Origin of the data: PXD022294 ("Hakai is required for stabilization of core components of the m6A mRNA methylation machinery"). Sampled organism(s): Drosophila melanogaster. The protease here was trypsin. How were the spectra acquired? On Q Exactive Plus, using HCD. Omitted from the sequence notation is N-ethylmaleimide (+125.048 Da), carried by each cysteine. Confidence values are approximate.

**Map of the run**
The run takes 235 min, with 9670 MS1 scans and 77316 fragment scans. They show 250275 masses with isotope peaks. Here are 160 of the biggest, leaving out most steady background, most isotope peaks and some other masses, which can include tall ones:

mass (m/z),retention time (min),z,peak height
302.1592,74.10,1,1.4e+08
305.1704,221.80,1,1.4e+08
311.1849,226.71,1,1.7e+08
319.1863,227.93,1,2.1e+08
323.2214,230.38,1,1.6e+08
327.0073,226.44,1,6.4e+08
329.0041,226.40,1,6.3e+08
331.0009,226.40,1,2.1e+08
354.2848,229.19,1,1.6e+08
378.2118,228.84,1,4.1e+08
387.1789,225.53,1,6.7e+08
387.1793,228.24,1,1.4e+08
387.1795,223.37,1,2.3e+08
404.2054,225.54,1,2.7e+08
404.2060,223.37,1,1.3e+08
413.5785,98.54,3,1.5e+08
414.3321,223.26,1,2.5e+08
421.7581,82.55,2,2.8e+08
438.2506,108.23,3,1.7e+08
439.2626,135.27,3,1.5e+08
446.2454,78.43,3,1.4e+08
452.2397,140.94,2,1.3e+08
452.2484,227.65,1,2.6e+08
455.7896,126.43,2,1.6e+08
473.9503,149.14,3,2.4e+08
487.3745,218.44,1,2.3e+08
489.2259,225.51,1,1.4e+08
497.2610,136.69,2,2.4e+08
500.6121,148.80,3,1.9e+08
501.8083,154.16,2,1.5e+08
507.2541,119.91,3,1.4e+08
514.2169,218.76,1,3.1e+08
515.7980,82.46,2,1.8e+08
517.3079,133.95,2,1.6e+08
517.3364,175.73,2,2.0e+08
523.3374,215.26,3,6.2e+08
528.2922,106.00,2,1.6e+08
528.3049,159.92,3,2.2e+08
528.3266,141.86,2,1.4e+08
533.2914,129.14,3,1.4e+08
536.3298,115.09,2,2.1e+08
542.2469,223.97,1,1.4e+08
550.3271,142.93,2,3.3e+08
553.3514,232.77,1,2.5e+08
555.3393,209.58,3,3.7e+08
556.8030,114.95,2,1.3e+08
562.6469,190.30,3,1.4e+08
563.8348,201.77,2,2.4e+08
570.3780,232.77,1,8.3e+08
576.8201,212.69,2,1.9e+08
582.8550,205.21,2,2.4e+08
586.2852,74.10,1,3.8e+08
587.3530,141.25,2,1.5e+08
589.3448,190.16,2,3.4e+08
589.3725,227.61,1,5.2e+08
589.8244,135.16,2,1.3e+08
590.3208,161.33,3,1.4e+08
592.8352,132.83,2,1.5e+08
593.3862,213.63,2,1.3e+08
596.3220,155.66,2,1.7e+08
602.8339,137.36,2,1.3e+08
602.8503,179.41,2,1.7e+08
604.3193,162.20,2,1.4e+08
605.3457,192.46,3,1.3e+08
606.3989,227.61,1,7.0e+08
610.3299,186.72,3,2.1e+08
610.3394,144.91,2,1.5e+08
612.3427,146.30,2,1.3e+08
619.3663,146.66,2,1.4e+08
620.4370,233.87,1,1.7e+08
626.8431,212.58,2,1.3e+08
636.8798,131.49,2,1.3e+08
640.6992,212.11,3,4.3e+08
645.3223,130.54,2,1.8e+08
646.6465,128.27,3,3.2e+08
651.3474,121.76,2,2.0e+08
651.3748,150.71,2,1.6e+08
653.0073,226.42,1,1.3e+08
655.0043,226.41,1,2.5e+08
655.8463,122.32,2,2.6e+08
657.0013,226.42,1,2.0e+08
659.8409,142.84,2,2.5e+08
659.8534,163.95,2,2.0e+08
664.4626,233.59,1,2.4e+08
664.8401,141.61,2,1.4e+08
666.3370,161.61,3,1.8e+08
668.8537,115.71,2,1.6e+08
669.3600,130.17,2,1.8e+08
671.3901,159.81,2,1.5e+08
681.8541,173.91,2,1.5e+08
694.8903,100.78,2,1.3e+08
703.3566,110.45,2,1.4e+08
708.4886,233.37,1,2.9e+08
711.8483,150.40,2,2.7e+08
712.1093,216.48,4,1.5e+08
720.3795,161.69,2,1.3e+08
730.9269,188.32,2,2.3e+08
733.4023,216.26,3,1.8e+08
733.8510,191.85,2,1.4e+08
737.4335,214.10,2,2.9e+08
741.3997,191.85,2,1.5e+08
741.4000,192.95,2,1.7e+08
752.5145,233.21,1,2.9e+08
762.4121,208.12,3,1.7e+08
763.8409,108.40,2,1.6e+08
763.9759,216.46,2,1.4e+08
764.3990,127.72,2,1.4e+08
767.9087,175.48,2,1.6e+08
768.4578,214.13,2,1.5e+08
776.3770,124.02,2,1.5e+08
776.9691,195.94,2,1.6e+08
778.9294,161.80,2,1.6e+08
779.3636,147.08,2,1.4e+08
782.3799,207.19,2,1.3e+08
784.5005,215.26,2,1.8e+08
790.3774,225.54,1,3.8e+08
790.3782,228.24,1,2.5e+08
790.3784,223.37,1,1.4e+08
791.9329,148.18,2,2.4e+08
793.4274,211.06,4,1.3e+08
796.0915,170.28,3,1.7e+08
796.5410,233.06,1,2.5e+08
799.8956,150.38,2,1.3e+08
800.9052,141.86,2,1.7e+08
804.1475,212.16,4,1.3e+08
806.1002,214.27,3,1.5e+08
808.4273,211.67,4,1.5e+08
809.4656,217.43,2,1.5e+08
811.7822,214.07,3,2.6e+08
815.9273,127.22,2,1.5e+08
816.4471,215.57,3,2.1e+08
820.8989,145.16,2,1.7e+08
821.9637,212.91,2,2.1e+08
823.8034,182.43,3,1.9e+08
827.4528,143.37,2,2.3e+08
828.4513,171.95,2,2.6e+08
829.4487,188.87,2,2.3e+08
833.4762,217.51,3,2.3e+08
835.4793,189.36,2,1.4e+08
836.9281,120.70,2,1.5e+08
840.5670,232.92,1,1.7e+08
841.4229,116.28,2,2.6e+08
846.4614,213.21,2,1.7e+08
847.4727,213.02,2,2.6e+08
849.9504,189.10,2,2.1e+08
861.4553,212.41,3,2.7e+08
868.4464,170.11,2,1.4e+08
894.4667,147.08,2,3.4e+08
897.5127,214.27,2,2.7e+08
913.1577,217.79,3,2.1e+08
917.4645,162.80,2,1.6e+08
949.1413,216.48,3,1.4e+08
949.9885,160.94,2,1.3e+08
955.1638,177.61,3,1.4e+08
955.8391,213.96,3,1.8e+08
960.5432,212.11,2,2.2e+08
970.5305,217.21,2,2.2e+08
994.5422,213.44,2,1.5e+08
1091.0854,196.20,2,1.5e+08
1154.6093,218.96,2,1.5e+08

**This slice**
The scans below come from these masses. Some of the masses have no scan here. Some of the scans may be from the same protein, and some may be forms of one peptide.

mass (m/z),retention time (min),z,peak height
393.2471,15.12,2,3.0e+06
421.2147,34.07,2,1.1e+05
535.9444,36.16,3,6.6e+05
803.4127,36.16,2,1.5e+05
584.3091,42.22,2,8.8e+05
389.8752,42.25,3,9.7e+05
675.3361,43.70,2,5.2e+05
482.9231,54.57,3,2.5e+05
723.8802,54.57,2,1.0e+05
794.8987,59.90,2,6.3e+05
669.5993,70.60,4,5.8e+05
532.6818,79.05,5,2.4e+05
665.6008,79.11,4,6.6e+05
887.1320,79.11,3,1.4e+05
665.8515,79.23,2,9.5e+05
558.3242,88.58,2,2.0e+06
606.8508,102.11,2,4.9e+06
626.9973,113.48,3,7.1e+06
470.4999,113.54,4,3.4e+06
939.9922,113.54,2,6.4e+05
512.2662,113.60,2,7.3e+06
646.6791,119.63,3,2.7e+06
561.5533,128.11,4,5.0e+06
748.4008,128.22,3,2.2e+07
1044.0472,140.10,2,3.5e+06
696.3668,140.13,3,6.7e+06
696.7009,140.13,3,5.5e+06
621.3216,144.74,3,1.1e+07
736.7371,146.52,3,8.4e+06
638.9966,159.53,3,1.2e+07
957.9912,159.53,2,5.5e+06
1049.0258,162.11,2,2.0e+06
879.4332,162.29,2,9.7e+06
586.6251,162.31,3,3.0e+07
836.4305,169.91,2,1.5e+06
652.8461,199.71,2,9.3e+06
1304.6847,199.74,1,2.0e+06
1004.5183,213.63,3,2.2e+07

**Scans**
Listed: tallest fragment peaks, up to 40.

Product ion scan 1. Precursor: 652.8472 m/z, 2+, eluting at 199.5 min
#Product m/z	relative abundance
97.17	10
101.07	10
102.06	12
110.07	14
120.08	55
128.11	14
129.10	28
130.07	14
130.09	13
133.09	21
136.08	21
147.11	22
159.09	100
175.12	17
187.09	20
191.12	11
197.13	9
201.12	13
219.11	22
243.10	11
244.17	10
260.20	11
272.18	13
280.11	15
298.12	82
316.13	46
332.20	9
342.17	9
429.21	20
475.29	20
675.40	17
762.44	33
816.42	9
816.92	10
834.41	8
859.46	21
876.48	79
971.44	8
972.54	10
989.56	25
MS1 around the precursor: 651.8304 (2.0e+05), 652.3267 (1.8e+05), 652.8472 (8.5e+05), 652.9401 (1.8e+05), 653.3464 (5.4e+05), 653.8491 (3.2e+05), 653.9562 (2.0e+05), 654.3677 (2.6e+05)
Interpreted peaks: 147.11 y1 +K | 260.20 y2 +L | 475.29 y4 +SQ | 675.40 y6 +SL | 762.44 y7 +S | 876.48 y8 +N | 989.56 y9 +L | 316.13 b2 +(+42.01)-SW | 429.21 b3 +L | 129.10 y1-H2O | 130.09 y1-NH3 | 859.46 y8-NH3 | 972.54 y9-NH3 | 298.12 b2-H2O | 102.06 a1 | 201.12 int. SL | 101.07 Q immonium | 159.09 W immonium
First choice: (+42.01)-SWLNSSLSQLK (0.99)
Protein: Golgi microtubule-associated protein, isoform D (Gmap, A0A4D6K5M0)

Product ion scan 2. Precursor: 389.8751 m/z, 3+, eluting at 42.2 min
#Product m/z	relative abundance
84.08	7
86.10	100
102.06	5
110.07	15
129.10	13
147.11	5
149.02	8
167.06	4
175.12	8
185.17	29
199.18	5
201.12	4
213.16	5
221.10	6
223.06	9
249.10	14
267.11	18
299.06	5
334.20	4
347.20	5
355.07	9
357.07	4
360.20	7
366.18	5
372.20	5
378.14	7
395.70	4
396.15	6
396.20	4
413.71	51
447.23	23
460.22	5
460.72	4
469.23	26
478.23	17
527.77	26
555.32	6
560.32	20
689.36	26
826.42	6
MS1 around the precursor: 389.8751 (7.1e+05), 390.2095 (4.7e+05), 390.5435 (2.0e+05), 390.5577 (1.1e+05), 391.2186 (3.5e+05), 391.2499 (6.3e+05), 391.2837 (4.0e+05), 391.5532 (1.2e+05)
Interpreted peaks: 175.12 y1 +R | 360.20 y3 +NA | 447.23 y4 +S | 560.32 y5 +L | 689.36 y6 +E | 826.42 y7 +H | 413.71 y7++ | 478.23 y8++ +E | 527.77 y9++ +V | 213.16 b2 +LV | 469.23 y8-H2O++ | 185.17 a2 | 201.12 int. LS | 249.10 int. EH-H2O | 267.11 int. EH | 366.18 int. VEH | 378.14 int. EHE-H2O | 396.15 int. EHE | 86.10 L/I immonium | 102.06 E immonium | 110.07 H immonium
First choice: LVEHELSNAR (0.99)
Protein: Golgi microtubule-associated protein, isoform D (Gmap, A0A4D6K5M0)

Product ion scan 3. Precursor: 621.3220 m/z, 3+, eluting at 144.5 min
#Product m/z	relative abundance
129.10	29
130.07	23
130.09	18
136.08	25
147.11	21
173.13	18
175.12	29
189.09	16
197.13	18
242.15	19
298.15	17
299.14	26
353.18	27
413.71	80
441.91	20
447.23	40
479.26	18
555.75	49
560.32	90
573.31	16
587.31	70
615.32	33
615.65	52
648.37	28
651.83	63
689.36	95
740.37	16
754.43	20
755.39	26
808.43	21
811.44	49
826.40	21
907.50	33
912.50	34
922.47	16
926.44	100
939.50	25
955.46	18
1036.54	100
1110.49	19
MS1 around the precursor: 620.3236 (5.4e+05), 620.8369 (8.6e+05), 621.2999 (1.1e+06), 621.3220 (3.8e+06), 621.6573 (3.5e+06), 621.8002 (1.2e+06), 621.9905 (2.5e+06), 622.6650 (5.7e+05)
Compared with scan 2, the neutral mass is about 694.34 Da heavier. The peaks in common include scan 2's y1, y4, y5, y6 and y7++. Moved by the same mass: that scan's b2 to 907.50 (b8 here).
Interpreted peaks: 175.12 y1 +R | 447.23 y4 +SNA | 560.32 y5 +L | 689.36 y6 +E | 413.71 y7++ +H | 955.46 y8 +E | 755.39 y13++ | 353.18 b3 +(-17.03)-QLQ | 808.43 b7 | 907.50 b8 +V | 1036.54 b9 +E | 587.31 b10++ +H | 651.83 b11++ +E | 197.13 a2 | 615.32 precursor-H2O+++ | 615.65 precursor-NH3+++ | 242.15 int. LQ | 479.26 int. LVEH
First choice: (-17.03)-QLQADRLVEHELSNAR (0.99)
Protein: Golgi microtubule-associated protein, isoform D (Gmap, A0A4D6K5M0)

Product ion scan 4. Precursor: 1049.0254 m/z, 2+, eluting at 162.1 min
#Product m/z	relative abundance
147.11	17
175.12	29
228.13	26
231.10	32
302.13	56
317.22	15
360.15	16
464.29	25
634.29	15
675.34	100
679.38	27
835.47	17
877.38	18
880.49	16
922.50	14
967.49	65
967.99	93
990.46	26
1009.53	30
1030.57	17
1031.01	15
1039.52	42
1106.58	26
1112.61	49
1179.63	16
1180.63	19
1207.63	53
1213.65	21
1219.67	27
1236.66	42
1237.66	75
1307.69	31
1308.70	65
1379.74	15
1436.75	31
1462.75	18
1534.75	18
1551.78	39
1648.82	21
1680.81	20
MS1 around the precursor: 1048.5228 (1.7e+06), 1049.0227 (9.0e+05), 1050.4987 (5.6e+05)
Interpreted peaks: nothing assigned
First choice: no confident match

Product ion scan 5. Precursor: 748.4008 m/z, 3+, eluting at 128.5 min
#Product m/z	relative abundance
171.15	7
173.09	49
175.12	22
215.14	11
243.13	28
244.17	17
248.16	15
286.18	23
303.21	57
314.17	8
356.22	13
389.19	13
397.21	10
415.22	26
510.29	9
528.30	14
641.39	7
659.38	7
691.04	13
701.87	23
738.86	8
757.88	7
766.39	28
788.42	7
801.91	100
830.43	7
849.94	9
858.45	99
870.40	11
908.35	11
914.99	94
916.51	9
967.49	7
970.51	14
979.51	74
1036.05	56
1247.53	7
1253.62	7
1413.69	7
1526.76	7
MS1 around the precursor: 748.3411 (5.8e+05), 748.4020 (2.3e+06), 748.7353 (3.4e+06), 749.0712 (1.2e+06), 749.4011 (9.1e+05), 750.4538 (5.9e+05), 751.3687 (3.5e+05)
Interpreted peaks: 175.12 y1 +R | 303.21 y2 +K | 659.38 y5 +QLD | 788.42 y6 +E | 701.87 y11++ | 766.39 y12++ +E | 801.91 y13++ +A | 858.45 y14++ +L | 914.99 y15++ +L | 979.51 y16++ +E | 1036.05 y17++ +L | 691.04 y17+++ | 173.09 b2 +TA | 286.18 b3 +L | 415.22 b4 +E | 528.30 b5 +L | 641.39 b6 +L | 849.94 y14-NH3++ | 970.51 y16-H2O++ | 397.21 b4-H2O | 510.29 b5-H2O | 215.14 int. LE-CO | 243.13 int. LE | 314.17 int. ALE | 356.22 int. LEL
First choice: TALELLAETQEQKEQLDKR (0.99)
Protein: Golgi microtubule-associated protein, isoform D (Gmap, A0A4D6K5M0)

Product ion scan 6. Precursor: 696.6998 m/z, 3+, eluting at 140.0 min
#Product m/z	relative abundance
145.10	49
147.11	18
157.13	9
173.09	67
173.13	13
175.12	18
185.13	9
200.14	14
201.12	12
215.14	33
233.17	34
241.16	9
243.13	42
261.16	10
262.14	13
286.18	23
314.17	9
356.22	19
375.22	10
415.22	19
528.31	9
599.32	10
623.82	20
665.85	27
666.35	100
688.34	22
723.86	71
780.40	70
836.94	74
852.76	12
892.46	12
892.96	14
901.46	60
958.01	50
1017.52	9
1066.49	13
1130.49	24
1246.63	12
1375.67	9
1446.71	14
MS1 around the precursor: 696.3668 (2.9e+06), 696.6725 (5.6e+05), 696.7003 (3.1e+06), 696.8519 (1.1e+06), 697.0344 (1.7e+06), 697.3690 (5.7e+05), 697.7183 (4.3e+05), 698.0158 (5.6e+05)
Interpreted peaks: 147.11 y1 +K | 262.14 y2 +D | 375.22 y3 +L | 1017.52 y8 | 1246.63 y10 +TQ | 623.82 y10++ | 1375.67 y11 +E | 688.34 y11++ | 1446.71 y12 +A | 723.86 y12++ | 780.40 y13++ +L | 836.94 y14++ +L | 901.46 y15++ +E | 958.01 y16++ +L | 173.09 b2 +TA | 286.18 b3 +L | 415.22 b4 +E | 528.31 b5 +L | 892.46 y15-H2O++ | 892.96 y15-NH3++ | 145.10 a2 | 157.13 int. AL-CO | 185.13 int. AL | 215.14 int. LE-CO | 243.13 int. LE | 314.17 int. ALE | 356.22 int. LEL
First choice: TALELLAETQEQKEQLDK as its M+1 isotope (0.99)
Protein: Golgi microtubule-associated protein, isoform D (Gmap, A0A4D6K5M0)

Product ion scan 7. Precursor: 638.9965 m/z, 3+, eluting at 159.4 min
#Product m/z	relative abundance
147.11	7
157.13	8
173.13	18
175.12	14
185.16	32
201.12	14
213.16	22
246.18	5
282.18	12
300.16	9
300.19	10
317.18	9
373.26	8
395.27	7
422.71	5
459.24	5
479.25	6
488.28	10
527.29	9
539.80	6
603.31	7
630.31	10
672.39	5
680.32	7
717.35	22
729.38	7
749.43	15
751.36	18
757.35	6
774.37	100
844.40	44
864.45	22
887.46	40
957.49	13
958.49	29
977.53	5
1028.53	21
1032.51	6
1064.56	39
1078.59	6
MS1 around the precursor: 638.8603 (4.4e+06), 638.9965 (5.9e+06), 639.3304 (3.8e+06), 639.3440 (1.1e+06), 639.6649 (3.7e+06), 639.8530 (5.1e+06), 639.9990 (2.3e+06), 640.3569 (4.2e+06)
Interpreted peaks: 175.12 y1 +R | 373.26 y3 +VV | 488.28 y4 +D | 603.31 y5 +D | 717.35 y6 +N | 774.37 y7 +G | 887.46 y8 +L | 958.49 y9 +A | 630.31 b6 | 729.38 b7 +V | 844.40 b8 +D | 422.71 b8++ | 957.49 b9 +I | 479.25 b9++ | 1028.53 b10 +A | 757.35 y7-NH3 | 527.29 y10-H2O++ | 185.16 int. LV-CO | 213.16 int. LV | 300.16 int. DIA
First choice: DKESGLVDIALGNDDVVR (0.99)
Protein: Golgi microtubule-associated protein, isoform D (Gmap, A0A4D6K5M0)

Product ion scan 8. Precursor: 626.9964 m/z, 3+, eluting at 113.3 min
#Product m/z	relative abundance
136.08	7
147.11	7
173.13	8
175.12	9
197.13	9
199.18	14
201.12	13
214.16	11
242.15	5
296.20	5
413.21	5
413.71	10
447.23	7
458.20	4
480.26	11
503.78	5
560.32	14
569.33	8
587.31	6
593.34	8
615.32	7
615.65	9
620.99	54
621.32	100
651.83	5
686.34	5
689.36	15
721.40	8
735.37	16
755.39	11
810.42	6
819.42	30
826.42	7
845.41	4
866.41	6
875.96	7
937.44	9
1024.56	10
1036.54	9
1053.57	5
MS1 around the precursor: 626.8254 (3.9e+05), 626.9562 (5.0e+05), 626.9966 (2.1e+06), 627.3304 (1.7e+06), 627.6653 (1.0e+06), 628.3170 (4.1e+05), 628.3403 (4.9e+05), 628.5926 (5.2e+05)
Compared with scan 3, the neutral mass is about 17.02 Da heavier. Recurring here: that scan's y1, y4, y5, y6, y7++ and y13++. Shifted by that mass: that scan's b9 to 1053.57.
Interpreted peaks: 175.12 y1 +R | 447.23 y4 +SNA | 560.32 y5 +L | 689.36 y6 +E | 826.42 y7 +H | 413.71 y7++ | 755.39 y13++ | 819.42 y14++ +Q | 875.96 y15++ +L | 242.15 b2 +QL | 1053.57 b9 | 937.44 y8-H2O | 810.42 y14-H2O++ | 1036.54 b9-NH3 | 587.31 b10-NH3++ | 651.83 b11-NH3++ | 214.16 a2 | 620.99 precursor-H2O+++ | 621.32 precursor-NH3+++ | 173.13 int. LS-CO | 201.12 int. LS
First choice: QLQADRLVEHELSNAR (0.99)
Protein: Golgi microtubule-associated protein, isoform D (Gmap, A0A4D6K5M0)

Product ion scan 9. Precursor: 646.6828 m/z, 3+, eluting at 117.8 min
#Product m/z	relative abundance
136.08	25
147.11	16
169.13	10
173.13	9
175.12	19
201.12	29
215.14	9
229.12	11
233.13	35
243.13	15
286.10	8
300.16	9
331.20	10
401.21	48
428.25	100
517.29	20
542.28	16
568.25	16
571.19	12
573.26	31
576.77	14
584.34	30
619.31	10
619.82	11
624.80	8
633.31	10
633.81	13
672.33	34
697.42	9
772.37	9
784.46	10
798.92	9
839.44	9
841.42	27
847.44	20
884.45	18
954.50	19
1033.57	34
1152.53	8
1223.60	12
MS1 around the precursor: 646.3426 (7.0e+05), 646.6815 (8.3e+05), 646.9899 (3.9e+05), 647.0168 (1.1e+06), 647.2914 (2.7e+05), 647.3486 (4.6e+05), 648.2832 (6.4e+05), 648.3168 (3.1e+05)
Interpreted peaks: 147.11 y1 +K | 331.20 y3 +PS | 428.25 y4 +P | 584.34 y6 +GV | 697.42 y7 +I | 784.46 y8 +S | 841.42 b8 | 954.50 b9 +L | 542.28 b10++ +E | 1223.60 b12-H2O | 300.16 int. EGL
First choice: NVRVEGEGLEASIGVPPSK (0.99)
Protein: Adipocyte plasma membrane-associated protein Hemomucin (Hmu, Q9VB46)

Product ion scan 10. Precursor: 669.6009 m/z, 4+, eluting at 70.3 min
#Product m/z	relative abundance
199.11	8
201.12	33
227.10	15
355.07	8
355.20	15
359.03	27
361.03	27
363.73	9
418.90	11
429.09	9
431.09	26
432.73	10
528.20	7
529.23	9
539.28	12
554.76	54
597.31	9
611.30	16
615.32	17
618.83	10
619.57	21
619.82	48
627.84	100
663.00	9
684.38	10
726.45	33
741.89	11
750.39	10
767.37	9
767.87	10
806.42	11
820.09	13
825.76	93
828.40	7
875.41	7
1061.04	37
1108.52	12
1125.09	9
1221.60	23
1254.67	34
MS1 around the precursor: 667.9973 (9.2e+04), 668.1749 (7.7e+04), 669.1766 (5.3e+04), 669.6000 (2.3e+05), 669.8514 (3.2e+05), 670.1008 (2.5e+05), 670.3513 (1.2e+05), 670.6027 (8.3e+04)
Interpreted peaks: 726.45 y6 | 363.73 y6++ | 1254.67 y11 | 627.84 y11++ | 418.90 y11+++ | 684.38 y12++ +I | 741.89 y13++ +D | 806.42 y14++ +E | 1061.04 y19++ | 1125.09 y20++ +K | 750.39 y20+++ | 825.76 y22+++ +PE | 619.57 y22++++ | 201.12 b2 +TV | 597.31 b11++ | 618.83 y11-H2O++ | 199.11 int. PE-CO | 227.10 int. PE | 355.20 int. PEK | 529.23 int. PSDTQ | 539.28 int. PEKP(+15.99)A | 619.82 y22++++ 13C
First choice: TVPEKP(+15.99)APVEEDIPSDTQPPKKEK (0.20); alternatively TVPEKPAP(+15.99)VEEDIPSDTQPPKKEK (0.20)
These differ only in where the modification sits.
Protein: Adipocyte plasma membrane-associated protein Hemomucin (Hmu, Q9VB46), if the peptide is right

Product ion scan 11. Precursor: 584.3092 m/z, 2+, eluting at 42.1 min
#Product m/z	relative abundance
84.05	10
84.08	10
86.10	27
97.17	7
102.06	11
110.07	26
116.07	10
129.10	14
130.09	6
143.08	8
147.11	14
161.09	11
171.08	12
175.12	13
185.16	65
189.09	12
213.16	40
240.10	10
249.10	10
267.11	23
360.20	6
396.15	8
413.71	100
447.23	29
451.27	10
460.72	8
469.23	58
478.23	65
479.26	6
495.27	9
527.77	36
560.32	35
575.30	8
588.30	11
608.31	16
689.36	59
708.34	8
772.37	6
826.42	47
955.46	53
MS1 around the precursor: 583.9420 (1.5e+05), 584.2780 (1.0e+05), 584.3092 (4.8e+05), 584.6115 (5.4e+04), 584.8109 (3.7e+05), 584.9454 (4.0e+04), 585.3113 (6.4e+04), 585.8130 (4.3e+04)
Same neutral mass as scan 2, at another charge and at about the same time. The peaks in common include that scan's y3, y4, y5, y6, y7, y7++, y8++ and y9++.
Interpreted peaks: 175.12 y1 +R | 360.20 y3 +NA | 447.23 y4 +S | 560.32 y5 +L | 689.36 y6 +E | 826.42 y7 +H | 413.71 y7++ | 955.46 y8 +E | 478.23 y8++ | 527.77 y9++ +V | 213.16 b2 +LV | 479.26 b4 +EH | 608.31 b5 +E | 469.23 y8-H2O++ | 185.16 a2 | 451.27 a4 | 575.30 precursor-H2O++ | 249.10 int. EH-H2O | 267.11 int. EH | 396.15 int. EHE | 84.05 E-H2O immonium | 86.10 L/I immonium | 102.06 E immonium | 110.07 H immonium
First choice: LVEHELSNAR (0.99)
Protein: Golgi microtubule-associated protein, isoform D (Gmap, A0A4D6K5M0)

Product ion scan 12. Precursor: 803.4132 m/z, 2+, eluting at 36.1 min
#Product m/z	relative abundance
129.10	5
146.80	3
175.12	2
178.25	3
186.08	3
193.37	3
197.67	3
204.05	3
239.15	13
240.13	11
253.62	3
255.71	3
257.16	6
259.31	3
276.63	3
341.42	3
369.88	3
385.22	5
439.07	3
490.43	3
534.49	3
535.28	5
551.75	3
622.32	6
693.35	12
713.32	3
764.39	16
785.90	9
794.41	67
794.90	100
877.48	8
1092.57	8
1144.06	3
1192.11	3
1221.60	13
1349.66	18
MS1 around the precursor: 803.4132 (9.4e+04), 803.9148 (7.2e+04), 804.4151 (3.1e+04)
Interpreted peaks: 175.12 y1 +R | 535.28 y5 | 622.32 y6 +S | 693.35 y7 +A | 764.39 y8 +A | 877.48 y9 +L | 1092.57 y11 +SQ | 1221.60 y12 +E | 1349.66 y13 +Q | 257.16 b2 +QK | 385.22 b3 +Q | 239.15 b2-H2O | 240.13 b2-NH3 | 794.41 precursor-H2O++ | 794.90 precursor-NH3++
First choice: QKQESQLAASTSATR (0.99)
Protein: Golgi microtubule-associated protein, isoform D (Gmap, A0A4D6K5M0)

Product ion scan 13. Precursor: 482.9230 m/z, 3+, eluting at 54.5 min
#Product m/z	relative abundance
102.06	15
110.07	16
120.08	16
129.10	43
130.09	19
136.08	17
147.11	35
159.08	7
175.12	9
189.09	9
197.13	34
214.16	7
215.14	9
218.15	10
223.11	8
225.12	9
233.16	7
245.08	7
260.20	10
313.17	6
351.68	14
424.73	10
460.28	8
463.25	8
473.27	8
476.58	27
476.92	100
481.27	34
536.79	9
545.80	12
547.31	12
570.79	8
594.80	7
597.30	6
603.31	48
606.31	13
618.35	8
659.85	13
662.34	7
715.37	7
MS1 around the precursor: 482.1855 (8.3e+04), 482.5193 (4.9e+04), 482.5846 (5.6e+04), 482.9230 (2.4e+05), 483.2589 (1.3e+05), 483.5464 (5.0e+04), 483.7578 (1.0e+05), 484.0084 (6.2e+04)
Interpreted peaks: 147.11 y1 +K | 218.15 y2 +A | 463.25 y5 +SSA | 424.73 y8++ +RQT | 481.27 y9++ +L | 545.80 y10++ +E | 603.31 y11++ +D | 659.85 y12++ +L | 129.10 y1-H2O | 130.09 y1-NH3 | 536.79 y10-H2O++ | 594.80 y11-NH3++ | 225.12 b2-NH3 | 570.79 b10-H2O++ | 606.31 b11-H2O++ | 214.16 a2 | 476.92 precursor-H2O+++ | 159.08 int. SA | 189.09 int. TS | 245.08 int. DE | 102.06 E immonium
First choice: QLDELRQTSSAAK (0.99)
Protein: Golgi microtubule-associated protein, isoform D (Gmap, A0A4D6K5M0)

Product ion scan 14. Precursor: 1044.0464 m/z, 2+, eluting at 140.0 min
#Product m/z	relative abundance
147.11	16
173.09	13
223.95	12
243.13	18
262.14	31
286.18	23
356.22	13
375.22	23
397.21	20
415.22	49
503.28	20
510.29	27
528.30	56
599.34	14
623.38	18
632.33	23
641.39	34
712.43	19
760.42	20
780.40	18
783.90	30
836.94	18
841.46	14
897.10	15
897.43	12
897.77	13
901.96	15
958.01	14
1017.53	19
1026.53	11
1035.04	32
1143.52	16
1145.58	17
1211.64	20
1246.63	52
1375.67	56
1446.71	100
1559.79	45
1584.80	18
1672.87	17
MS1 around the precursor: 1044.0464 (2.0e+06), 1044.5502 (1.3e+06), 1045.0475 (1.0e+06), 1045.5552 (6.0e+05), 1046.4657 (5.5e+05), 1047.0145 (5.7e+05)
Compared with scan 5, the neutral mass is about 156.10 Da lighter. Recurring here: scan 5's b2, b3, b4, b5 and b6. Shifted by that mass, divided by the ion's charge: that scan's y2 to 147.11 (y1 here), y5 to 503.28 (y4 here), y6 to 632.33 (y5 here), y14++ to 780.40 (y13++ here), y15++ to 836.94 (y14++ here).
Interpreted peaks: 147.11 y1 +K | 262.14 y2 +D | 375.22 y3 +L | 503.28 y4 +Q | 632.33 y5 +E | 760.42 y6 +K | 1017.53 y8 +EQ | 1145.58 y9 +Q | 1246.63 y10 +T | 1375.67 y11 +E | 1446.71 y12 +A | 1559.79 y13 +L | 780.40 y13++ | 1672.87 y14 +L | 836.94 y14++ | 958.01 y16++ +LE | 173.09 b2 +TA | 286.18 b3 +L | 415.22 b4 +E | 528.30 b5 +L | 641.39 b6 +L | 712.43 b7 +A | 841.46 b8 +E | 397.21 b4-H2O | 510.29 b5-H2O | 623.38 b6-H2O | 783.90 b14-H2O++ | 1035.04 precursor-H2O++ | 243.13 int. LE | 356.22 int. LEL
First choice: TALELLAETQEQKEQLDK (0.99)
Protein: Golgi microtubule-associated protein, isoform D (Gmap, A0A4D6K5M0)

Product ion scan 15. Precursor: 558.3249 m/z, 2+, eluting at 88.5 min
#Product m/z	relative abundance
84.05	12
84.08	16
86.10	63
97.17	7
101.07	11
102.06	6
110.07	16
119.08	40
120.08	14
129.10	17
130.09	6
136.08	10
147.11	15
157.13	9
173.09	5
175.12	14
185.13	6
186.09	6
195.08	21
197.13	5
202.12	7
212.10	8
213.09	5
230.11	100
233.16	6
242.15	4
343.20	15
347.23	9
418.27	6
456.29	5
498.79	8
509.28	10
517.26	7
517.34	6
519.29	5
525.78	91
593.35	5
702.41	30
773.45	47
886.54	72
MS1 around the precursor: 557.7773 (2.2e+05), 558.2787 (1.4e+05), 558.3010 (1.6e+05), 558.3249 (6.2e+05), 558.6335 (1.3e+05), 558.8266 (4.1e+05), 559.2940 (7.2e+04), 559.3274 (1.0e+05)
Interpreted peaks: 147.11 y1 +K | 347.23 y3 +SL | 418.27 y4 +A | 517.34 y5 +V | 702.41 y7 +GQ | 773.45 y8 +A | 886.54 y9 +L | 230.11 b2 +TQ | 343.20 b3 +L | 129.10 y1-H2O | 130.09 y1-NH3 | 498.79 y10-H2O++ | 212.10 b2-H2O | 213.09 b2-NH3 | 202.12 a2 | 157.13 int. LA-CO | 185.13 int. LA | 186.09 int. GQ | 242.15 int. QL | 84.05 Q-NH3 immonium | 84.08 K-NH3 immonium | 86.10 L/I immonium | 101.07 Q immonium
First choice: TQLAGQVASLK (0.99)
Protein: Golgi microtubule-associated protein, isoform D (Gmap, A0A4D6K5M0)

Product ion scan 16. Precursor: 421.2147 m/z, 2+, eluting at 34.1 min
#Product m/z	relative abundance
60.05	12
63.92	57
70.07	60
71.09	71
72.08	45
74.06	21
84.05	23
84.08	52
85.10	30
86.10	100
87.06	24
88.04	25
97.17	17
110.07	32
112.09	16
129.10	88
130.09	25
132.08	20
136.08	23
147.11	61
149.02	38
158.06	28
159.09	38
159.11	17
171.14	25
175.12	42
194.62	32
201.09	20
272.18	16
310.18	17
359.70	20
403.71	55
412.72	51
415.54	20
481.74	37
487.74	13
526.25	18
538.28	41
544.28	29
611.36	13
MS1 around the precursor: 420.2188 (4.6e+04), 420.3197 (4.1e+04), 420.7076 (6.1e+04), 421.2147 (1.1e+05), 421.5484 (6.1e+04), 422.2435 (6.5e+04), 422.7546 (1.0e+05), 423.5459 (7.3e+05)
Interpreted peaks: nothing assigned
First choice: no confident match

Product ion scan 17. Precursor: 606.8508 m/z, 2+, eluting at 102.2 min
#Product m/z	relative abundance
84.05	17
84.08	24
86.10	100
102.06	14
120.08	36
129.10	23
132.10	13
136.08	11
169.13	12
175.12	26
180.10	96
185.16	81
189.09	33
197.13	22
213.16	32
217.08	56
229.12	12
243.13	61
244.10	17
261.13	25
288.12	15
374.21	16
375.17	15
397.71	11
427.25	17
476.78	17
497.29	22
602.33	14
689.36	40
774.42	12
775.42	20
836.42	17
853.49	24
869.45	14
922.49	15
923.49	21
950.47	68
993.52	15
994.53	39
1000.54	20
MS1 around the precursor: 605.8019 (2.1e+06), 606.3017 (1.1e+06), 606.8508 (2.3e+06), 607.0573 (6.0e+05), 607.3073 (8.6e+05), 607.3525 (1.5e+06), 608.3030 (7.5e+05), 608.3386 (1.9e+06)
Interpreted peaks: 132.10 y1 +L | 1000.54 y9 | 213.16 b2 +VI | 853.49 b8 | 427.25 b8++ | 476.78 b9++ +V | 243.13 y2-H2O | 185.16 a2 | 84.05 E-H2O immonium | 84.08 K-NH3 immonium | 86.10 L/I immonium | 102.06 E immonium
First choice: VINKQGVNVEL (0.90)
Protein: Adipocyte plasma membrane-associated protein Hemomucin (Hmu, Q9VB46)

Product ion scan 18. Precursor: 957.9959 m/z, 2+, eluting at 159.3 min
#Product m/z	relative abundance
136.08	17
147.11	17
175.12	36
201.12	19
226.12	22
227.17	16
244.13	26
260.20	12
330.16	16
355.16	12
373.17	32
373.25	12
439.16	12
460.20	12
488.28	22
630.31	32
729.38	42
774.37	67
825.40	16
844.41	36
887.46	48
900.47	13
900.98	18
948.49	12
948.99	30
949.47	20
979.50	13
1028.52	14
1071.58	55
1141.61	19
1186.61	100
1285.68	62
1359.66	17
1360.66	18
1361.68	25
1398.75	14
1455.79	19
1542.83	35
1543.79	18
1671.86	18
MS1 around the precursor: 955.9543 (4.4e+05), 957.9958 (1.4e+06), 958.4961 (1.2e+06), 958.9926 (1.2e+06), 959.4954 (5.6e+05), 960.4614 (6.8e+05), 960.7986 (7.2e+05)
The same neutral mass as scan 7, at another charge and at about the same time. Shared peaks include that scan's b7, b8, b10, y1, y3, y4, y7 and y8.
Interpreted peaks: 175.12 y1 +R | 373.25 y3 +VV | 488.28 y4 +D | 774.37 y7 +GND | 887.46 y8 +L | 1071.58 y10 +IA | 1186.61 y11 +D | 1285.68 y12 +V | 1398.75 y13 +L | 1455.79 y14 +G | 1542.83 y15 +S | 1671.86 y16 +E | 900.47 y17++ +K | 244.13 b2 +DK | 373.17 b3 +E | 460.20 b4 +S | 630.31 b6 +GL | 729.38 b7 +V | 844.41 b8 +D | 1028.52 b10 +IA | 1141.61 b11 +L | 226.12 b2-H2O | 355.16 b3-H2O | 948.99 precursor-H2O++ | 949.47 precursor-NH3++ | 900.98 y17++ 13C
First choice: DKESGLVDIALGNDDVVR (0.99)
Protein: Golgi microtubule-associated protein, isoform D (Gmap, A0A4D6K5M0)

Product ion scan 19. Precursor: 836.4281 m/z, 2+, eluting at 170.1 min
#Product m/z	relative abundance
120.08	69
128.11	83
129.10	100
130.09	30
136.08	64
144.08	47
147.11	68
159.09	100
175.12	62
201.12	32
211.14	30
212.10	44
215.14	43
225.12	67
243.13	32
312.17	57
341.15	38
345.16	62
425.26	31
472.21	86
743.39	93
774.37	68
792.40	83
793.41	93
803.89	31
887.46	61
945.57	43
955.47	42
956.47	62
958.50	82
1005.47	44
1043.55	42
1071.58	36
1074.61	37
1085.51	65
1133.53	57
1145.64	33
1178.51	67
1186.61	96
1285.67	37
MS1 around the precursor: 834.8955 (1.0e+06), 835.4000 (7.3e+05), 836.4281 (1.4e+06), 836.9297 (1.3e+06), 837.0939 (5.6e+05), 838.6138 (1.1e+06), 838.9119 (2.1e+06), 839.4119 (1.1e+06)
Compared with scan 7, the neutral mass is about 243.13 Da lighter. The peaks in common include scan 7's y1, y7, y8 and y9.
Interpreted peaks: 175.12 y1 +R | 774.37 y7 | 887.46 y8 +L | 958.50 y9 +A | 1071.58 y10 +I | 1186.61 y11 +D | 1285.67 y12 +V
First choice: ESGLVDIALGNDDVVR (0.90)
Protein: Golgi microtubule-associated protein, isoform D (Gmap, A0A4D6K5M0)

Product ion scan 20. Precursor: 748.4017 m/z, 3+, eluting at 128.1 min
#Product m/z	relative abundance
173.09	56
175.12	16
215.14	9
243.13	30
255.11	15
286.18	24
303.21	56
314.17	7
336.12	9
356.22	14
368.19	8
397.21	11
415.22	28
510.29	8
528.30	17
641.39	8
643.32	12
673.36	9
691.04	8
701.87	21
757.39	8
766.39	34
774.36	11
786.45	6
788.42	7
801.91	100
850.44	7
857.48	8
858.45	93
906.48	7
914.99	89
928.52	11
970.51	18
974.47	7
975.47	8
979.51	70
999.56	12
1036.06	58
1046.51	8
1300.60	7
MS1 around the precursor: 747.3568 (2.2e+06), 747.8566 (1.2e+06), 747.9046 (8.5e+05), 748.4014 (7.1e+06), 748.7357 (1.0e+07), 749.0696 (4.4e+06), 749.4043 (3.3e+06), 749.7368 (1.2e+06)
Same precursor as scan 5 and at about the same time. The peaks in common include that scan's y11++, y12++, y13++, y14++, y15++, y16++, y17++ and y17+++.
Interpreted peaks: 175.12 y1 +R | 303.21 y2 +K | 788.42 y6 | 701.87 y11++ | 766.39 y12++ +E | 801.91 y13++ +A | 858.45 y14++ +L | 914.99 y15++ +L | 979.51 y16++ +E | 1036.06 y17++ +L | 691.04 y17+++ | 173.09 b2 +TA | 286.18 b3 +L | 415.22 b4 +E | 528.30 b5 +L | 641.39 b6 +L | 757.39 y12-H2O++ | 906.48 y15-NH3++ | 970.51 y16-H2O++ | 397.21 b4-H2O | 510.29 b5-H2O | 215.14 int. LE-CO | 243.13 int. LE | 314.17 int. ALE | 356.22 int. LEL
First choice: TALELLAETQEQKEQLDKR (0.99)
Protein: Golgi microtubule-associated protein, isoform D (Gmap, A0A4D6K5M0)
Looks chimeric with: GDYLATVMPEGANR, 2+, precursor 747.36. Ions: 336.12 b3 | 643.32 y6 | 774.36 y7 | 974.47 y9

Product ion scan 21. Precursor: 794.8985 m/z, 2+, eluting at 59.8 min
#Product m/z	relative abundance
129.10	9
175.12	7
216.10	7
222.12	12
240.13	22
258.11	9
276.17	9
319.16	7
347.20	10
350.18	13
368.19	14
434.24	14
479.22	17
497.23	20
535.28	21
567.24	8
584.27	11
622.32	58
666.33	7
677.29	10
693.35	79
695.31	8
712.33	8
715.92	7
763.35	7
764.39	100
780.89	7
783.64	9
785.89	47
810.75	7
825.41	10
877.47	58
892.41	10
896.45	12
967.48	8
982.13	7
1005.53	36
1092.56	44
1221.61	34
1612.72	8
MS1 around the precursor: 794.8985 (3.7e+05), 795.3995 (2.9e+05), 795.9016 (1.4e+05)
Against scan 12, the neutral mass is about 17.03 Da lighter. Recurring here: scan 12's y1, y5, y6, y7, y8, y9, y11 and y12. Shifted by that mass: that scan's b2 to 240.13, b3 to 368.19.
Interpreted peaks: 175.12 y1 +R | 276.17 y2 +T | 347.20 y3 +A | 434.24 y4 +S | 535.28 y5 +T | 622.32 y6 +S | 693.35 y7 +A | 764.39 y8 +A | 877.47 y9 +L | 1005.53 y10 +Q | 1092.56 y11 +S | 1221.61 y12 +E | 240.13 b2 +(-17.03)-QK | 368.19 b3 +Q | 497.23 b4 +E | 584.27 b5 +S | 712.33 b6 +Q | 825.41 b7 +L | 896.45 b8 +A | 967.48 b9 +A | 666.33 y13-H2O++ | 222.12 b2-H2O | 350.18 b3-H2O | 479.22 b4-H2O | 567.24 b5-NH3 | 785.89 precursor-H2O++ | 216.10 int. SQ | 258.11 int. QE
First choice: (-17.03)-QKQESQLAASTSATR (0.99)
Protein: Golgi microtubule-associated protein, isoform D (Gmap, A0A4D6K5M0)

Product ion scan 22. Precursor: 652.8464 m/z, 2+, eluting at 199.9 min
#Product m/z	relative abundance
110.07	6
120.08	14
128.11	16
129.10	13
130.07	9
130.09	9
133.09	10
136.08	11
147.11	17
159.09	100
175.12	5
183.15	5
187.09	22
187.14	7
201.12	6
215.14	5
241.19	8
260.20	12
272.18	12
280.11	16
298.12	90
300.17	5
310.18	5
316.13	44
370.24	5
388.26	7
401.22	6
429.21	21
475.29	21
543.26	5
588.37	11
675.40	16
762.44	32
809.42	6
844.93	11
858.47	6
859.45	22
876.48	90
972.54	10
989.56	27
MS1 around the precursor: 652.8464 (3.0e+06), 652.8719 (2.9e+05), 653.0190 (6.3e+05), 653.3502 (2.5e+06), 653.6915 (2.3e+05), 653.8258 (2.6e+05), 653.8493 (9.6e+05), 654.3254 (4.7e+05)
The same precursor as scan 1 and at about the same time. Shared peaks include scan 1's b3, y1, y2, y4, y6, y7, y8 and y9.
Interpreted peaks: 147.11 y1 +K | 260.20 y2 +L | 388.26 y3 +Q | 475.29 y4 +S | 588.37 y5 +L | 675.40 y6 +S | 762.44 y7 +S | 876.48 y8 +N | 989.56 y9 +L | 316.13 b2 +(+42.01)-SW | 429.21 b3 +L | 543.26 b4 +N | 129.10 y1-H2O | 130.09 y1-NH3 | 370.24 y3-H2O | 858.47 y8-H2O | 859.45 y8-NH3 | 972.54 y9-NH3 | 298.12 b2-H2O | 401.22 a3 | 201.12 int. SL | 272.18 int. WL-CO | 300.17 int. WL | 159.09 W immonium
First choice: (+42.01)-SWLNSSLSQLK (0.99)
Protein: Golgi microtubule-associated protein, isoform D (Gmap, A0A4D6K5M0)

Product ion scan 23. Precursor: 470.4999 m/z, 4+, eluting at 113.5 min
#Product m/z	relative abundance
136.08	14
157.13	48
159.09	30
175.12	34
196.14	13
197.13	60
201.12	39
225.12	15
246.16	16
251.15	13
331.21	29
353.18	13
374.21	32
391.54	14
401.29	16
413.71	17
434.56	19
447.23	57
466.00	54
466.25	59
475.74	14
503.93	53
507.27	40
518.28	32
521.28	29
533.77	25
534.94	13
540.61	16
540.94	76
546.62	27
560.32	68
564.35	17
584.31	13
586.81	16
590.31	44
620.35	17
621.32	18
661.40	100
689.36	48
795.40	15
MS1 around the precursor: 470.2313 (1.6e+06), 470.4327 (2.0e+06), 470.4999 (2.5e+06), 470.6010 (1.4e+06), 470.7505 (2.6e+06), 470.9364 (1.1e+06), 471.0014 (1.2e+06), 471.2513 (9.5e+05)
The same neutral mass as scan 8, in a different charge state and at about the same time. Recurring here: that scan's y1, y4, y5, y6 and y7++.
Interpreted peaks: 175.12 y1 +R | 246.16 y2 +A | 447.23 y4 +SN | 560.32 y5 +L | 689.36 y6 +E | 413.71 y7++ +H | 584.31 y10++ +LVE | 503.93 y13+++ +ADR | 546.62 y14+++ +Q | 507.27 b13+++ | 225.12 b2-NH3 | 353.18 b3-NH3 | 518.28 b9-H2O++ | 586.81 b10-H2O++ | 466.00 precursor-H2O++++ | 466.25 precursor-NH3++++ | 201.12 int. LS
First choice: QLQADRLVEHELSNAR (0.99)
Protein: Golgi microtubule-associated protein, isoform D (Gmap, A0A4D6K5M0)

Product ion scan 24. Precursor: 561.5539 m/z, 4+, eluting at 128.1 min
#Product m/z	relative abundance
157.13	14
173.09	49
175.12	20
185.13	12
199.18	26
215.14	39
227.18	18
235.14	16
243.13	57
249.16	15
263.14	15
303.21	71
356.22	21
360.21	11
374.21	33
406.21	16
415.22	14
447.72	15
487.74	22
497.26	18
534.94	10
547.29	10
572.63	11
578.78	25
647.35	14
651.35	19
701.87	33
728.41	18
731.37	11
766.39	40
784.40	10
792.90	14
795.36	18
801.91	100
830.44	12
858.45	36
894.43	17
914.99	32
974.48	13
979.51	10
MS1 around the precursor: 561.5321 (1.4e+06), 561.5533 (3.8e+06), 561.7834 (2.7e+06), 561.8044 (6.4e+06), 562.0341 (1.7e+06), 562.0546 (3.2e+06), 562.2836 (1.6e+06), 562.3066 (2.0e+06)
Same neutral mass as scan 20, at another charge and at about the same time. Recurring here: scan 20's y1, y2, y11++, y12++, y13++, y14++, y15++ and y16++.
Interpreted peaks: 175.12 y1 +R | 303.21 y2 +K | 651.35 y10++ | 701.87 y11++ +T | 766.39 y12++ +E | 801.91 y13++ +A | 534.94 y13+++ | 858.45 y14++ +L | 572.63 y14+++ | 914.99 y15++ +L | 979.51 y16++ +E | 173.09 b2 +TA | 415.22 b4 +LE | 792.90 b14++ | 784.40 b14-NH3++ | 157.13 int. AL-CO | 185.13 int. AL | 199.18 int. LL-CO | 215.14 int. LE-CO | 227.18 int. LL | 243.13 int. LE | 356.22 int. LEL
First choice: TALELLAETQEQKEQLDKR (0.99)
Protein: Golgi microtubule-associated protein, isoform D (Gmap, A0A4D6K5M0)
Looks chimeric with: KLHGDLM(+15.99)YLYVVTM(+15.99)EDKR, 4+, precursor 561.54. Ions: 547.29 y4 | 795.36 y6 | 894.43 y7 | 974.48 b8

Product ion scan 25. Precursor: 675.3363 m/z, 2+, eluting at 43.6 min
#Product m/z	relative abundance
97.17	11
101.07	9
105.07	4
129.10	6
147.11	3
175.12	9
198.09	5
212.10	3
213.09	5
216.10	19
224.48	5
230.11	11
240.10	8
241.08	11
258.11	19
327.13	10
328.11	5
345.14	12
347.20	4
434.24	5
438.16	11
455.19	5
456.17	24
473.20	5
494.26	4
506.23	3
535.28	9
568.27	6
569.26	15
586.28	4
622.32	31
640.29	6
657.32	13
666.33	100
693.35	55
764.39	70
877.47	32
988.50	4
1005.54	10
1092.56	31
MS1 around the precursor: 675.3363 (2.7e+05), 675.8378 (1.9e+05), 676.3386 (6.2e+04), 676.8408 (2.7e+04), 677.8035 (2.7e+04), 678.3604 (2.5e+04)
Relative to scan 12, this peptide measures about 256.15 Da lighter. Recurring here: that scan's y1, y5, y6, y7, y8, y9 and y11.
Interpreted peaks: 175.12 y1 +R | 347.20 y3 +AT | 434.24 y4 +S | 535.28 y5 +T | 622.32 y6 +S | 693.35 y7 +A | 764.39 y8 +A | 877.47 y9 +L | 1005.54 y10 +Q | 1092.56 y11 +S | 258.11 b2 +QE | 345.14 b3 +S | 473.20 b4 +Q | 586.28 b5 +L | 657.32 b6 +A | 988.50 y10-NH3 | 494.26 y10-H2O++ | 240.10 b2-H2O | 241.08 b2-NH3 | 327.13 b3-H2O | 328.11 b3-NH3 | 455.19 b4-H2O | 456.17 b4-NH3 | 568.27 b5-H2O | 569.26 b5-NH3 | 640.29 b6-NH3 | 101.07 a1 | 230.11 a2 | 666.33 precursor-H2O++ | 198.09 int. SQ-H2O | 216.10 int. SQ
First choice: QESQLAASTSATR (0.99)
Protein: Golgi microtubule-associated protein, isoform D (Gmap, A0A4D6K5M0)

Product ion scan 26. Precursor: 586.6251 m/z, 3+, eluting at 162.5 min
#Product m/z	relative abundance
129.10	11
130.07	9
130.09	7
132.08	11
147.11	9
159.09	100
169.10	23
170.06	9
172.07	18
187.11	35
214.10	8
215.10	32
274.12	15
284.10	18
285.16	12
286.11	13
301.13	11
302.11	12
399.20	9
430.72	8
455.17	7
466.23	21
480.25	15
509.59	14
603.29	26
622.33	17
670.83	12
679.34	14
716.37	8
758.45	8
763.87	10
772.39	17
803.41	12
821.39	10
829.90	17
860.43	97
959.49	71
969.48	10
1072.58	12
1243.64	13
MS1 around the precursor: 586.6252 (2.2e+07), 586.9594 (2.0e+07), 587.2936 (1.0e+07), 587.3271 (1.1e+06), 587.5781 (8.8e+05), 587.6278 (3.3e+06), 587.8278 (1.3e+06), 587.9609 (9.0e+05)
Interpreted peaks: 147.11 y1 +K | 466.23 y4 +GFD | 603.29 y5 +H | 716.37 y6 +L | 803.41 y7 +S | 860.43 y8 +G | 430.72 y8++ | 959.49 y9 +V | 480.25 y9++ | 1072.58 y10 +I | 1243.64 y12 +GN | 622.33 y12++ | 679.34 y13++ +N | 772.39 y14++ +W | 829.90 y15++ +D | 215.10 b2 +VD | 129.10 y1-H2O | 130.09 y1-NH3 | 670.83 y13-NH3++ | 763.87 y14-NH3++ | 821.39 y15-NH3++ | 187.11 a2 | 172.07 int. NG | 274.12 int. DW-CO | 285.16 int. GNI | 286.11 int. NGN | 301.13 int. WN | 302.11 int. DW | 399.20 int. NGNI | 159.09 W immonium
First choice: VDWNGNIVGSLHGFDK (0.99)
Protein: Adipocyte plasma membrane-associated protein Hemomucin (Hmu, Q9VB46)

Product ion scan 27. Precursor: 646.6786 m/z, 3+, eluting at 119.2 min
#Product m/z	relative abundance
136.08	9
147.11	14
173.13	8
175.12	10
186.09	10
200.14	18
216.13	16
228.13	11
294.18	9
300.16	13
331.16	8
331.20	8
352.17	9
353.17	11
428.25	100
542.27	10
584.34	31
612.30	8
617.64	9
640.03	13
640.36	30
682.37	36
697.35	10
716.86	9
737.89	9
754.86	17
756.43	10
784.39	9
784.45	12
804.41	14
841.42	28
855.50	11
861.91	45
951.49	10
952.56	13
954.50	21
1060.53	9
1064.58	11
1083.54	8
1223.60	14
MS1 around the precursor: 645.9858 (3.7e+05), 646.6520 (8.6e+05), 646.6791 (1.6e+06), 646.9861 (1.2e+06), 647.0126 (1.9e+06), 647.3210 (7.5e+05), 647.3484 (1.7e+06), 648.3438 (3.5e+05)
The same precursor as scan 9. Shared peaks include scan 9's b8, b9, b10++, y1, y3, y4, y6 and y8.
Interpreted peaks: 147.11 y1 +K | 331.20 y3 +PS | 428.25 y4 +P | 584.34 y6 +GV | 784.45 y8 +SI | 855.50 y9 +A | 784.39 b7 | 841.42 b8 +G | 954.50 b9 +L | 1083.54 b10 +E | 542.27 b10++ | 216.13 y2-H2O | 1223.60 b12-H2O | 612.30 b12-H2O++ | 697.35 b14-H2O++ | 294.18 int. VPP | 300.16 int. EGL
First choice: NVRVEGEGLEASIGVPPSK (0.99)
Protein: Adipocyte plasma membrane-associated protein Hemomucin (Hmu, Q9VB46)

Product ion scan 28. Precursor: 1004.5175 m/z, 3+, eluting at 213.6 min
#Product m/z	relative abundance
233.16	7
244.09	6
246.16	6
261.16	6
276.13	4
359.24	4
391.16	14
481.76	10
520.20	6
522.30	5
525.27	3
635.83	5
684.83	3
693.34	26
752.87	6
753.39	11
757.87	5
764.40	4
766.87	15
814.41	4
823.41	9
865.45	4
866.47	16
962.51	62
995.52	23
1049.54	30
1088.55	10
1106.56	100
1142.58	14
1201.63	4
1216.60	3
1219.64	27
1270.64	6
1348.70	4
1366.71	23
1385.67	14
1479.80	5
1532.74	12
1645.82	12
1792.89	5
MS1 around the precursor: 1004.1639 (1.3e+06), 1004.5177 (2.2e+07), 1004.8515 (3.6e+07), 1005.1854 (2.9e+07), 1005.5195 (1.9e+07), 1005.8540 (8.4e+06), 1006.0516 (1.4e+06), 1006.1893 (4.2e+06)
Interpreted peaks: 246.16 y2 +AR | 359.24 y3 +L | 522.30 y4 +Y | 764.40 y6 +NQ | 865.45 y7 +T | 962.51 y8 +P | 481.76 y8++ | 1049.54 y9 +S | 525.27 y9++ | 1106.56 y10 +G | 1219.64 y11 +L | 1366.71 y12 +F | 1479.80 y13 +L | 753.39 b8 | 866.47 b9 +L | 995.52 b10 +E | 1142.58 b11 +F | 1270.64 b12 +Q | 635.83 b12++ | 1385.67 b13 +D | 693.34 b13++ | 1532.74 b14 +F | 766.87 b14++ | 1645.82 b15 +L | 823.41 b15++ | 1792.89 b16 +F | 1088.55 y10-H2O | 1201.63 y11-H2O | 1348.70 y12-H2O | 684.83 b13-NH3++ | 757.87 b14-H2O++ | 814.41 b15-H2O++ | 233.16 int. FL-CO | 244.09 int. QD | 261.16 int. FL | 276.13 int. FQ | 391.16 int. FQD | 520.20 int. EFQD
First choice: SAATVSHVLEFQDFLFLGSPTNQYLAR (0.99)
Protein: Adipocyte plasma membrane-associated protein Hemomucin (Hmu, Q9VB46)

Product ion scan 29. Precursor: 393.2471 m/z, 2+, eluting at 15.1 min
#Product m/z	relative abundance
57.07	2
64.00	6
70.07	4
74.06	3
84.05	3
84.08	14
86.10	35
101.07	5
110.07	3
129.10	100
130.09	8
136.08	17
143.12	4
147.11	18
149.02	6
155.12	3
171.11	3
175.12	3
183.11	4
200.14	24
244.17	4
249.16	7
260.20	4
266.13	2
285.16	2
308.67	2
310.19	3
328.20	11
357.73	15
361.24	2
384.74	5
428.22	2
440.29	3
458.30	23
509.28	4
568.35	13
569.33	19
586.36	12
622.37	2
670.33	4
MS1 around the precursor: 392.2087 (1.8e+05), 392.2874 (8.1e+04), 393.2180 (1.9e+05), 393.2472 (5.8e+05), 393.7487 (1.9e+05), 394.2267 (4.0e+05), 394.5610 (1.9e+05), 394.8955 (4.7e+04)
Interpreted peaks: 147.11 y1 +K | 260.20 y2 +L | 361.24 y3 +T | 458.30 y4 +P | 586.36 y5 +Q | 357.73 y6++ +K | 200.14 b2 +AK | 328.20 b3 +Q | 129.10 y1-H2O | 130.09 y1-NH3 | 440.29 y4-H2O | 568.35 y5-H2O | 569.33 y5-NH3 | 183.11 b2-NH3 | 310.19 b3-H2O | 384.74 precursor-NH3++ | 70.07 P immonium | 74.06 T immonium | 84.05 Q-NH3 immonium | 84.08 K-NH3 immonium | 86.10 L/I immonium | 101.07 Q immonium
First choice: AKQPTLK (0.99)
Protein: Adipocyte plasma membrane-associated protein Hemomucin (Hmu, Q9VB46)

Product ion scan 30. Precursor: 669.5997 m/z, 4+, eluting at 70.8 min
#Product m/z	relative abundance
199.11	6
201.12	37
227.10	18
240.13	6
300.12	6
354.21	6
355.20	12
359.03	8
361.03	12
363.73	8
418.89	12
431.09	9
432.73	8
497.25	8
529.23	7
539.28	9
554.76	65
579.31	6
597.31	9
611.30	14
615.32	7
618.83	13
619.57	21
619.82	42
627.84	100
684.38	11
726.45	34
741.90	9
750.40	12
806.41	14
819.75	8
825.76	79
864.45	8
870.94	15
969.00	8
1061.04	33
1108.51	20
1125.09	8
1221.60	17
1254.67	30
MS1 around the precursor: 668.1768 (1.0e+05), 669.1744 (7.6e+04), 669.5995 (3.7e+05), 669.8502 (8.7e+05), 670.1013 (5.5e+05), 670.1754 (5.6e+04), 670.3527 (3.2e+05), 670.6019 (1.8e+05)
Interpreted peaks: 726.45 y6 | 363.73 y6++ | 579.31 y10++ | 1254.67 y11 +P | 627.84 y11++ | 418.89 y11+++ | 684.38 y12++ +I | 741.90 y13++ +D | 806.41 y14++ +E | 870.94 y15++ +E | 969.00 y17++ +PV | 1061.04 y19++ +P(+15.99)A | 1125.09 y20++ +K | 750.40 y20+++ | 825.76 y22+++ +PE | 619.57 y22++++ | 201.12 b2 +TV | 597.31 b11++ | 618.83 y11-H2O++ | 199.11 int. PE-CO | 227.10 int. PE | 300.12 int. PSD | 355.20 int. PEK | 529.23 int. PSDTQ | 539.28 int. PEKP(+15.99)A | 619.82 y22++++ 13C
First choice: TVPEKP(+15.99)APVEEDIPSDTQPPKKEK (0.30)
Protein: Adipocyte plasma membrane-associated protein Hemomucin (Hmu, Q9VB46), if the peptide is right

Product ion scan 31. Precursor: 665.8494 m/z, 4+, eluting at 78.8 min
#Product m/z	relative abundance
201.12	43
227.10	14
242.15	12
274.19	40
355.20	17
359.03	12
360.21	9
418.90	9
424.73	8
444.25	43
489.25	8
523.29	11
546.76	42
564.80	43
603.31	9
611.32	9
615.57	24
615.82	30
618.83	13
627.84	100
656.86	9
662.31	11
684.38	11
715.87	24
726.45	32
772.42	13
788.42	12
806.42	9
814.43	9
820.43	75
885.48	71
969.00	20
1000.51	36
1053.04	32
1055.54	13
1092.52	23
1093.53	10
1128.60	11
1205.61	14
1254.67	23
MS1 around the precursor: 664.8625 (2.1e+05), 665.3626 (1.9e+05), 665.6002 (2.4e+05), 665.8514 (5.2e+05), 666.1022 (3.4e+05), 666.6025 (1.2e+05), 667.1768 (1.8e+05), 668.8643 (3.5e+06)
Interpreted peaks: 726.45 y6 | 1254.67 y11 | 627.84 y11++ | 418.90 y11+++ | 684.38 y12++ +I | 806.42 y14++ +ED | 969.00 y17++ +PVE | 1053.04 y19++ +PA | 820.43 y22+++ +PEK | 615.57 y22++++ | 201.12 b2 +TV | 618.83 y11-H2O++ | 355.20 int. PEK | 523.29 int. PEKPA | 615.82 y22++++ 13C
First choice: TVPEKPAPVEEDIPSDTQPPKKEK as its M+1 isotope (0.90)
Protein: Adipocyte plasma membrane-associated protein Hemomucin (Hmu, Q9VB46)

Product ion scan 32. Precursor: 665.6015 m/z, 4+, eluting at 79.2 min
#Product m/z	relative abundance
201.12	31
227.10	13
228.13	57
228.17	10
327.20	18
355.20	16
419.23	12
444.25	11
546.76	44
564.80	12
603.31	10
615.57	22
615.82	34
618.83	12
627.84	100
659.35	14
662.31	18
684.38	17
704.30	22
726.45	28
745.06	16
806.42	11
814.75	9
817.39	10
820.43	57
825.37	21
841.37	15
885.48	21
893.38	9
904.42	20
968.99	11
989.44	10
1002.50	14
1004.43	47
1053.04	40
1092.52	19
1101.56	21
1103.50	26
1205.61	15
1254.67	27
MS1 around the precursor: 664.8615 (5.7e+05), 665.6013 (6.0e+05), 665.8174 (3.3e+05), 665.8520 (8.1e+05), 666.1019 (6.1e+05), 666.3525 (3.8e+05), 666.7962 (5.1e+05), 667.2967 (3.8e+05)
Interpreted peaks: 726.45 y6 | 1254.67 y11 | 627.84 y11++ | 684.38 y12++ +I | 806.42 y14++ +ED | 968.99 y17++ +PVE | 1053.04 y19++ +PA | 745.06 y20+++ +K | 820.43 y22+++ +PE | 615.57 y22++++ | 201.12 b2 +TV | 618.83 y11-H2O++ | 355.20 int. PEK | 615.82 y22++++ 13C
First choice: TVPEKPAPVEEDIPSDTQPPKKEK (0.90)
Protein: Adipocyte plasma membrane-associated protein Hemomucin (Hmu, Q9VB46)

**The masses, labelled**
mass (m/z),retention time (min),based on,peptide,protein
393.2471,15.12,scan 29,AKQPTLK,Hmu
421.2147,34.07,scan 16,unassigned,-
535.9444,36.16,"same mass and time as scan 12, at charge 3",QKQESQLAASTSATR,Gmap
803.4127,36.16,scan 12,QKQESQLAASTSATR,Gmap
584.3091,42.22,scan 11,LVEHELSNAR,Gmap
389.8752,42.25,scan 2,LVEHELSNAR,Gmap
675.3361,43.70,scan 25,QESQLAASTSATR,Gmap
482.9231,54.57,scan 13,QLDELRQTSSAAK,Gmap
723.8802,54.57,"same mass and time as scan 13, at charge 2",QLDELRQTSSAAK,Gmap
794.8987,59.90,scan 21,(-17.03)-QKQESQLAASTSATR,Gmap
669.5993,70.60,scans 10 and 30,TVPEKP(+15.99)APVEEDIPSDTQPPKKEK (only a guess),"Hmu, if the peptide is right"
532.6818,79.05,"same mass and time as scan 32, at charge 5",TVPEKPAPVEEDIPSDTQPPKKEK,Hmu
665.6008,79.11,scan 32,TVPEKPAPVEEDIPSDTQPPKKEK,Hmu
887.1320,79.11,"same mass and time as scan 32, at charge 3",TVPEKPAPVEEDIPSDTQPPKKEK,Hmu
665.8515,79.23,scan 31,TVPEKPAPVEEDIPSDTQPPKKEK as its M+1 isotope,Hmu
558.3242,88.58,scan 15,TQLAGQVASLK,Gmap
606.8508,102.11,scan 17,VINKQGVNVEL,Hmu
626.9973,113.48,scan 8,QLQADRLVEHELSNAR,Gmap
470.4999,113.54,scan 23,QLQADRLVEHELSNAR,Gmap
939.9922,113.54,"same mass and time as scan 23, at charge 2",QLQADRLVEHELSNAR,Gmap
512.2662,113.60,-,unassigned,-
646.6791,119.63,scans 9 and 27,NVRVEGEGLEASIGVPPSK,Hmu
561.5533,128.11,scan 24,TALELLAETQEQKEQLDKR,Gmap
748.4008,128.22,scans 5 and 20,TALELLAETQEQKEQLDKR,Gmap
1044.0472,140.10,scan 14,TALELLAETQEQKEQLDK,Gmap
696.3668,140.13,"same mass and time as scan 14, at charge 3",TALELLAETQEQKEQLDK,Gmap
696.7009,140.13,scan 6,TALELLAETQEQKEQLDK as its M+1 isotope,Gmap
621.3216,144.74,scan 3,(-17.03)-QLQADRLVEHELSNAR,Gmap
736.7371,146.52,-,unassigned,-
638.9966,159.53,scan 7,DKESGLVDIALGNDDVVR,Gmap
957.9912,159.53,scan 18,DKESGLVDIALGNDDVVR,Gmap
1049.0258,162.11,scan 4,unassigned,-
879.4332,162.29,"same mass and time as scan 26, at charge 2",VDWNGNIVGSLHGFDK,Hmu
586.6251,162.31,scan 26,VDWNGNIVGSLHGFDK,Hmu
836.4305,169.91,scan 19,ESGLVDIALGNDDVVR,Gmap
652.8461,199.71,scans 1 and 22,(+42.01)-SWLNSSLSQLK,Gmap
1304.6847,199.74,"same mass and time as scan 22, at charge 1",(+42.01)-SWLNSSLSQLK,Gmap
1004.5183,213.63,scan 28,SAATVSHVLEFQDFLFLGSPTNQYLAR,Hmu

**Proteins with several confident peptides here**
- Scans 1, 2, 3, 5, 6, 7, 8, 11, 12, 13, 14, 15, 18, 19, 20, 21, 22, 23, 24 and 25: 11 peptides of Golgi microtubule-associated protein, isoform D (Gmap, A0A4D6K5M0). These scans cover residues 2-12, 53-71, 91-105, 144-161, 199-225 and 229-241 of its 1401 residues.
- Scans 9, 17, 26, 27, 28, 29, 31 and 32: 6 peptides of Adipocyte plasma membrane-associated protein Hemomucin (Hmu, Q9VB46). These scans cover residues 363-405, 411-417, 420-438, 543-566 and 569-579 of its 579 residues. Scans 10 and 30 may belong here too.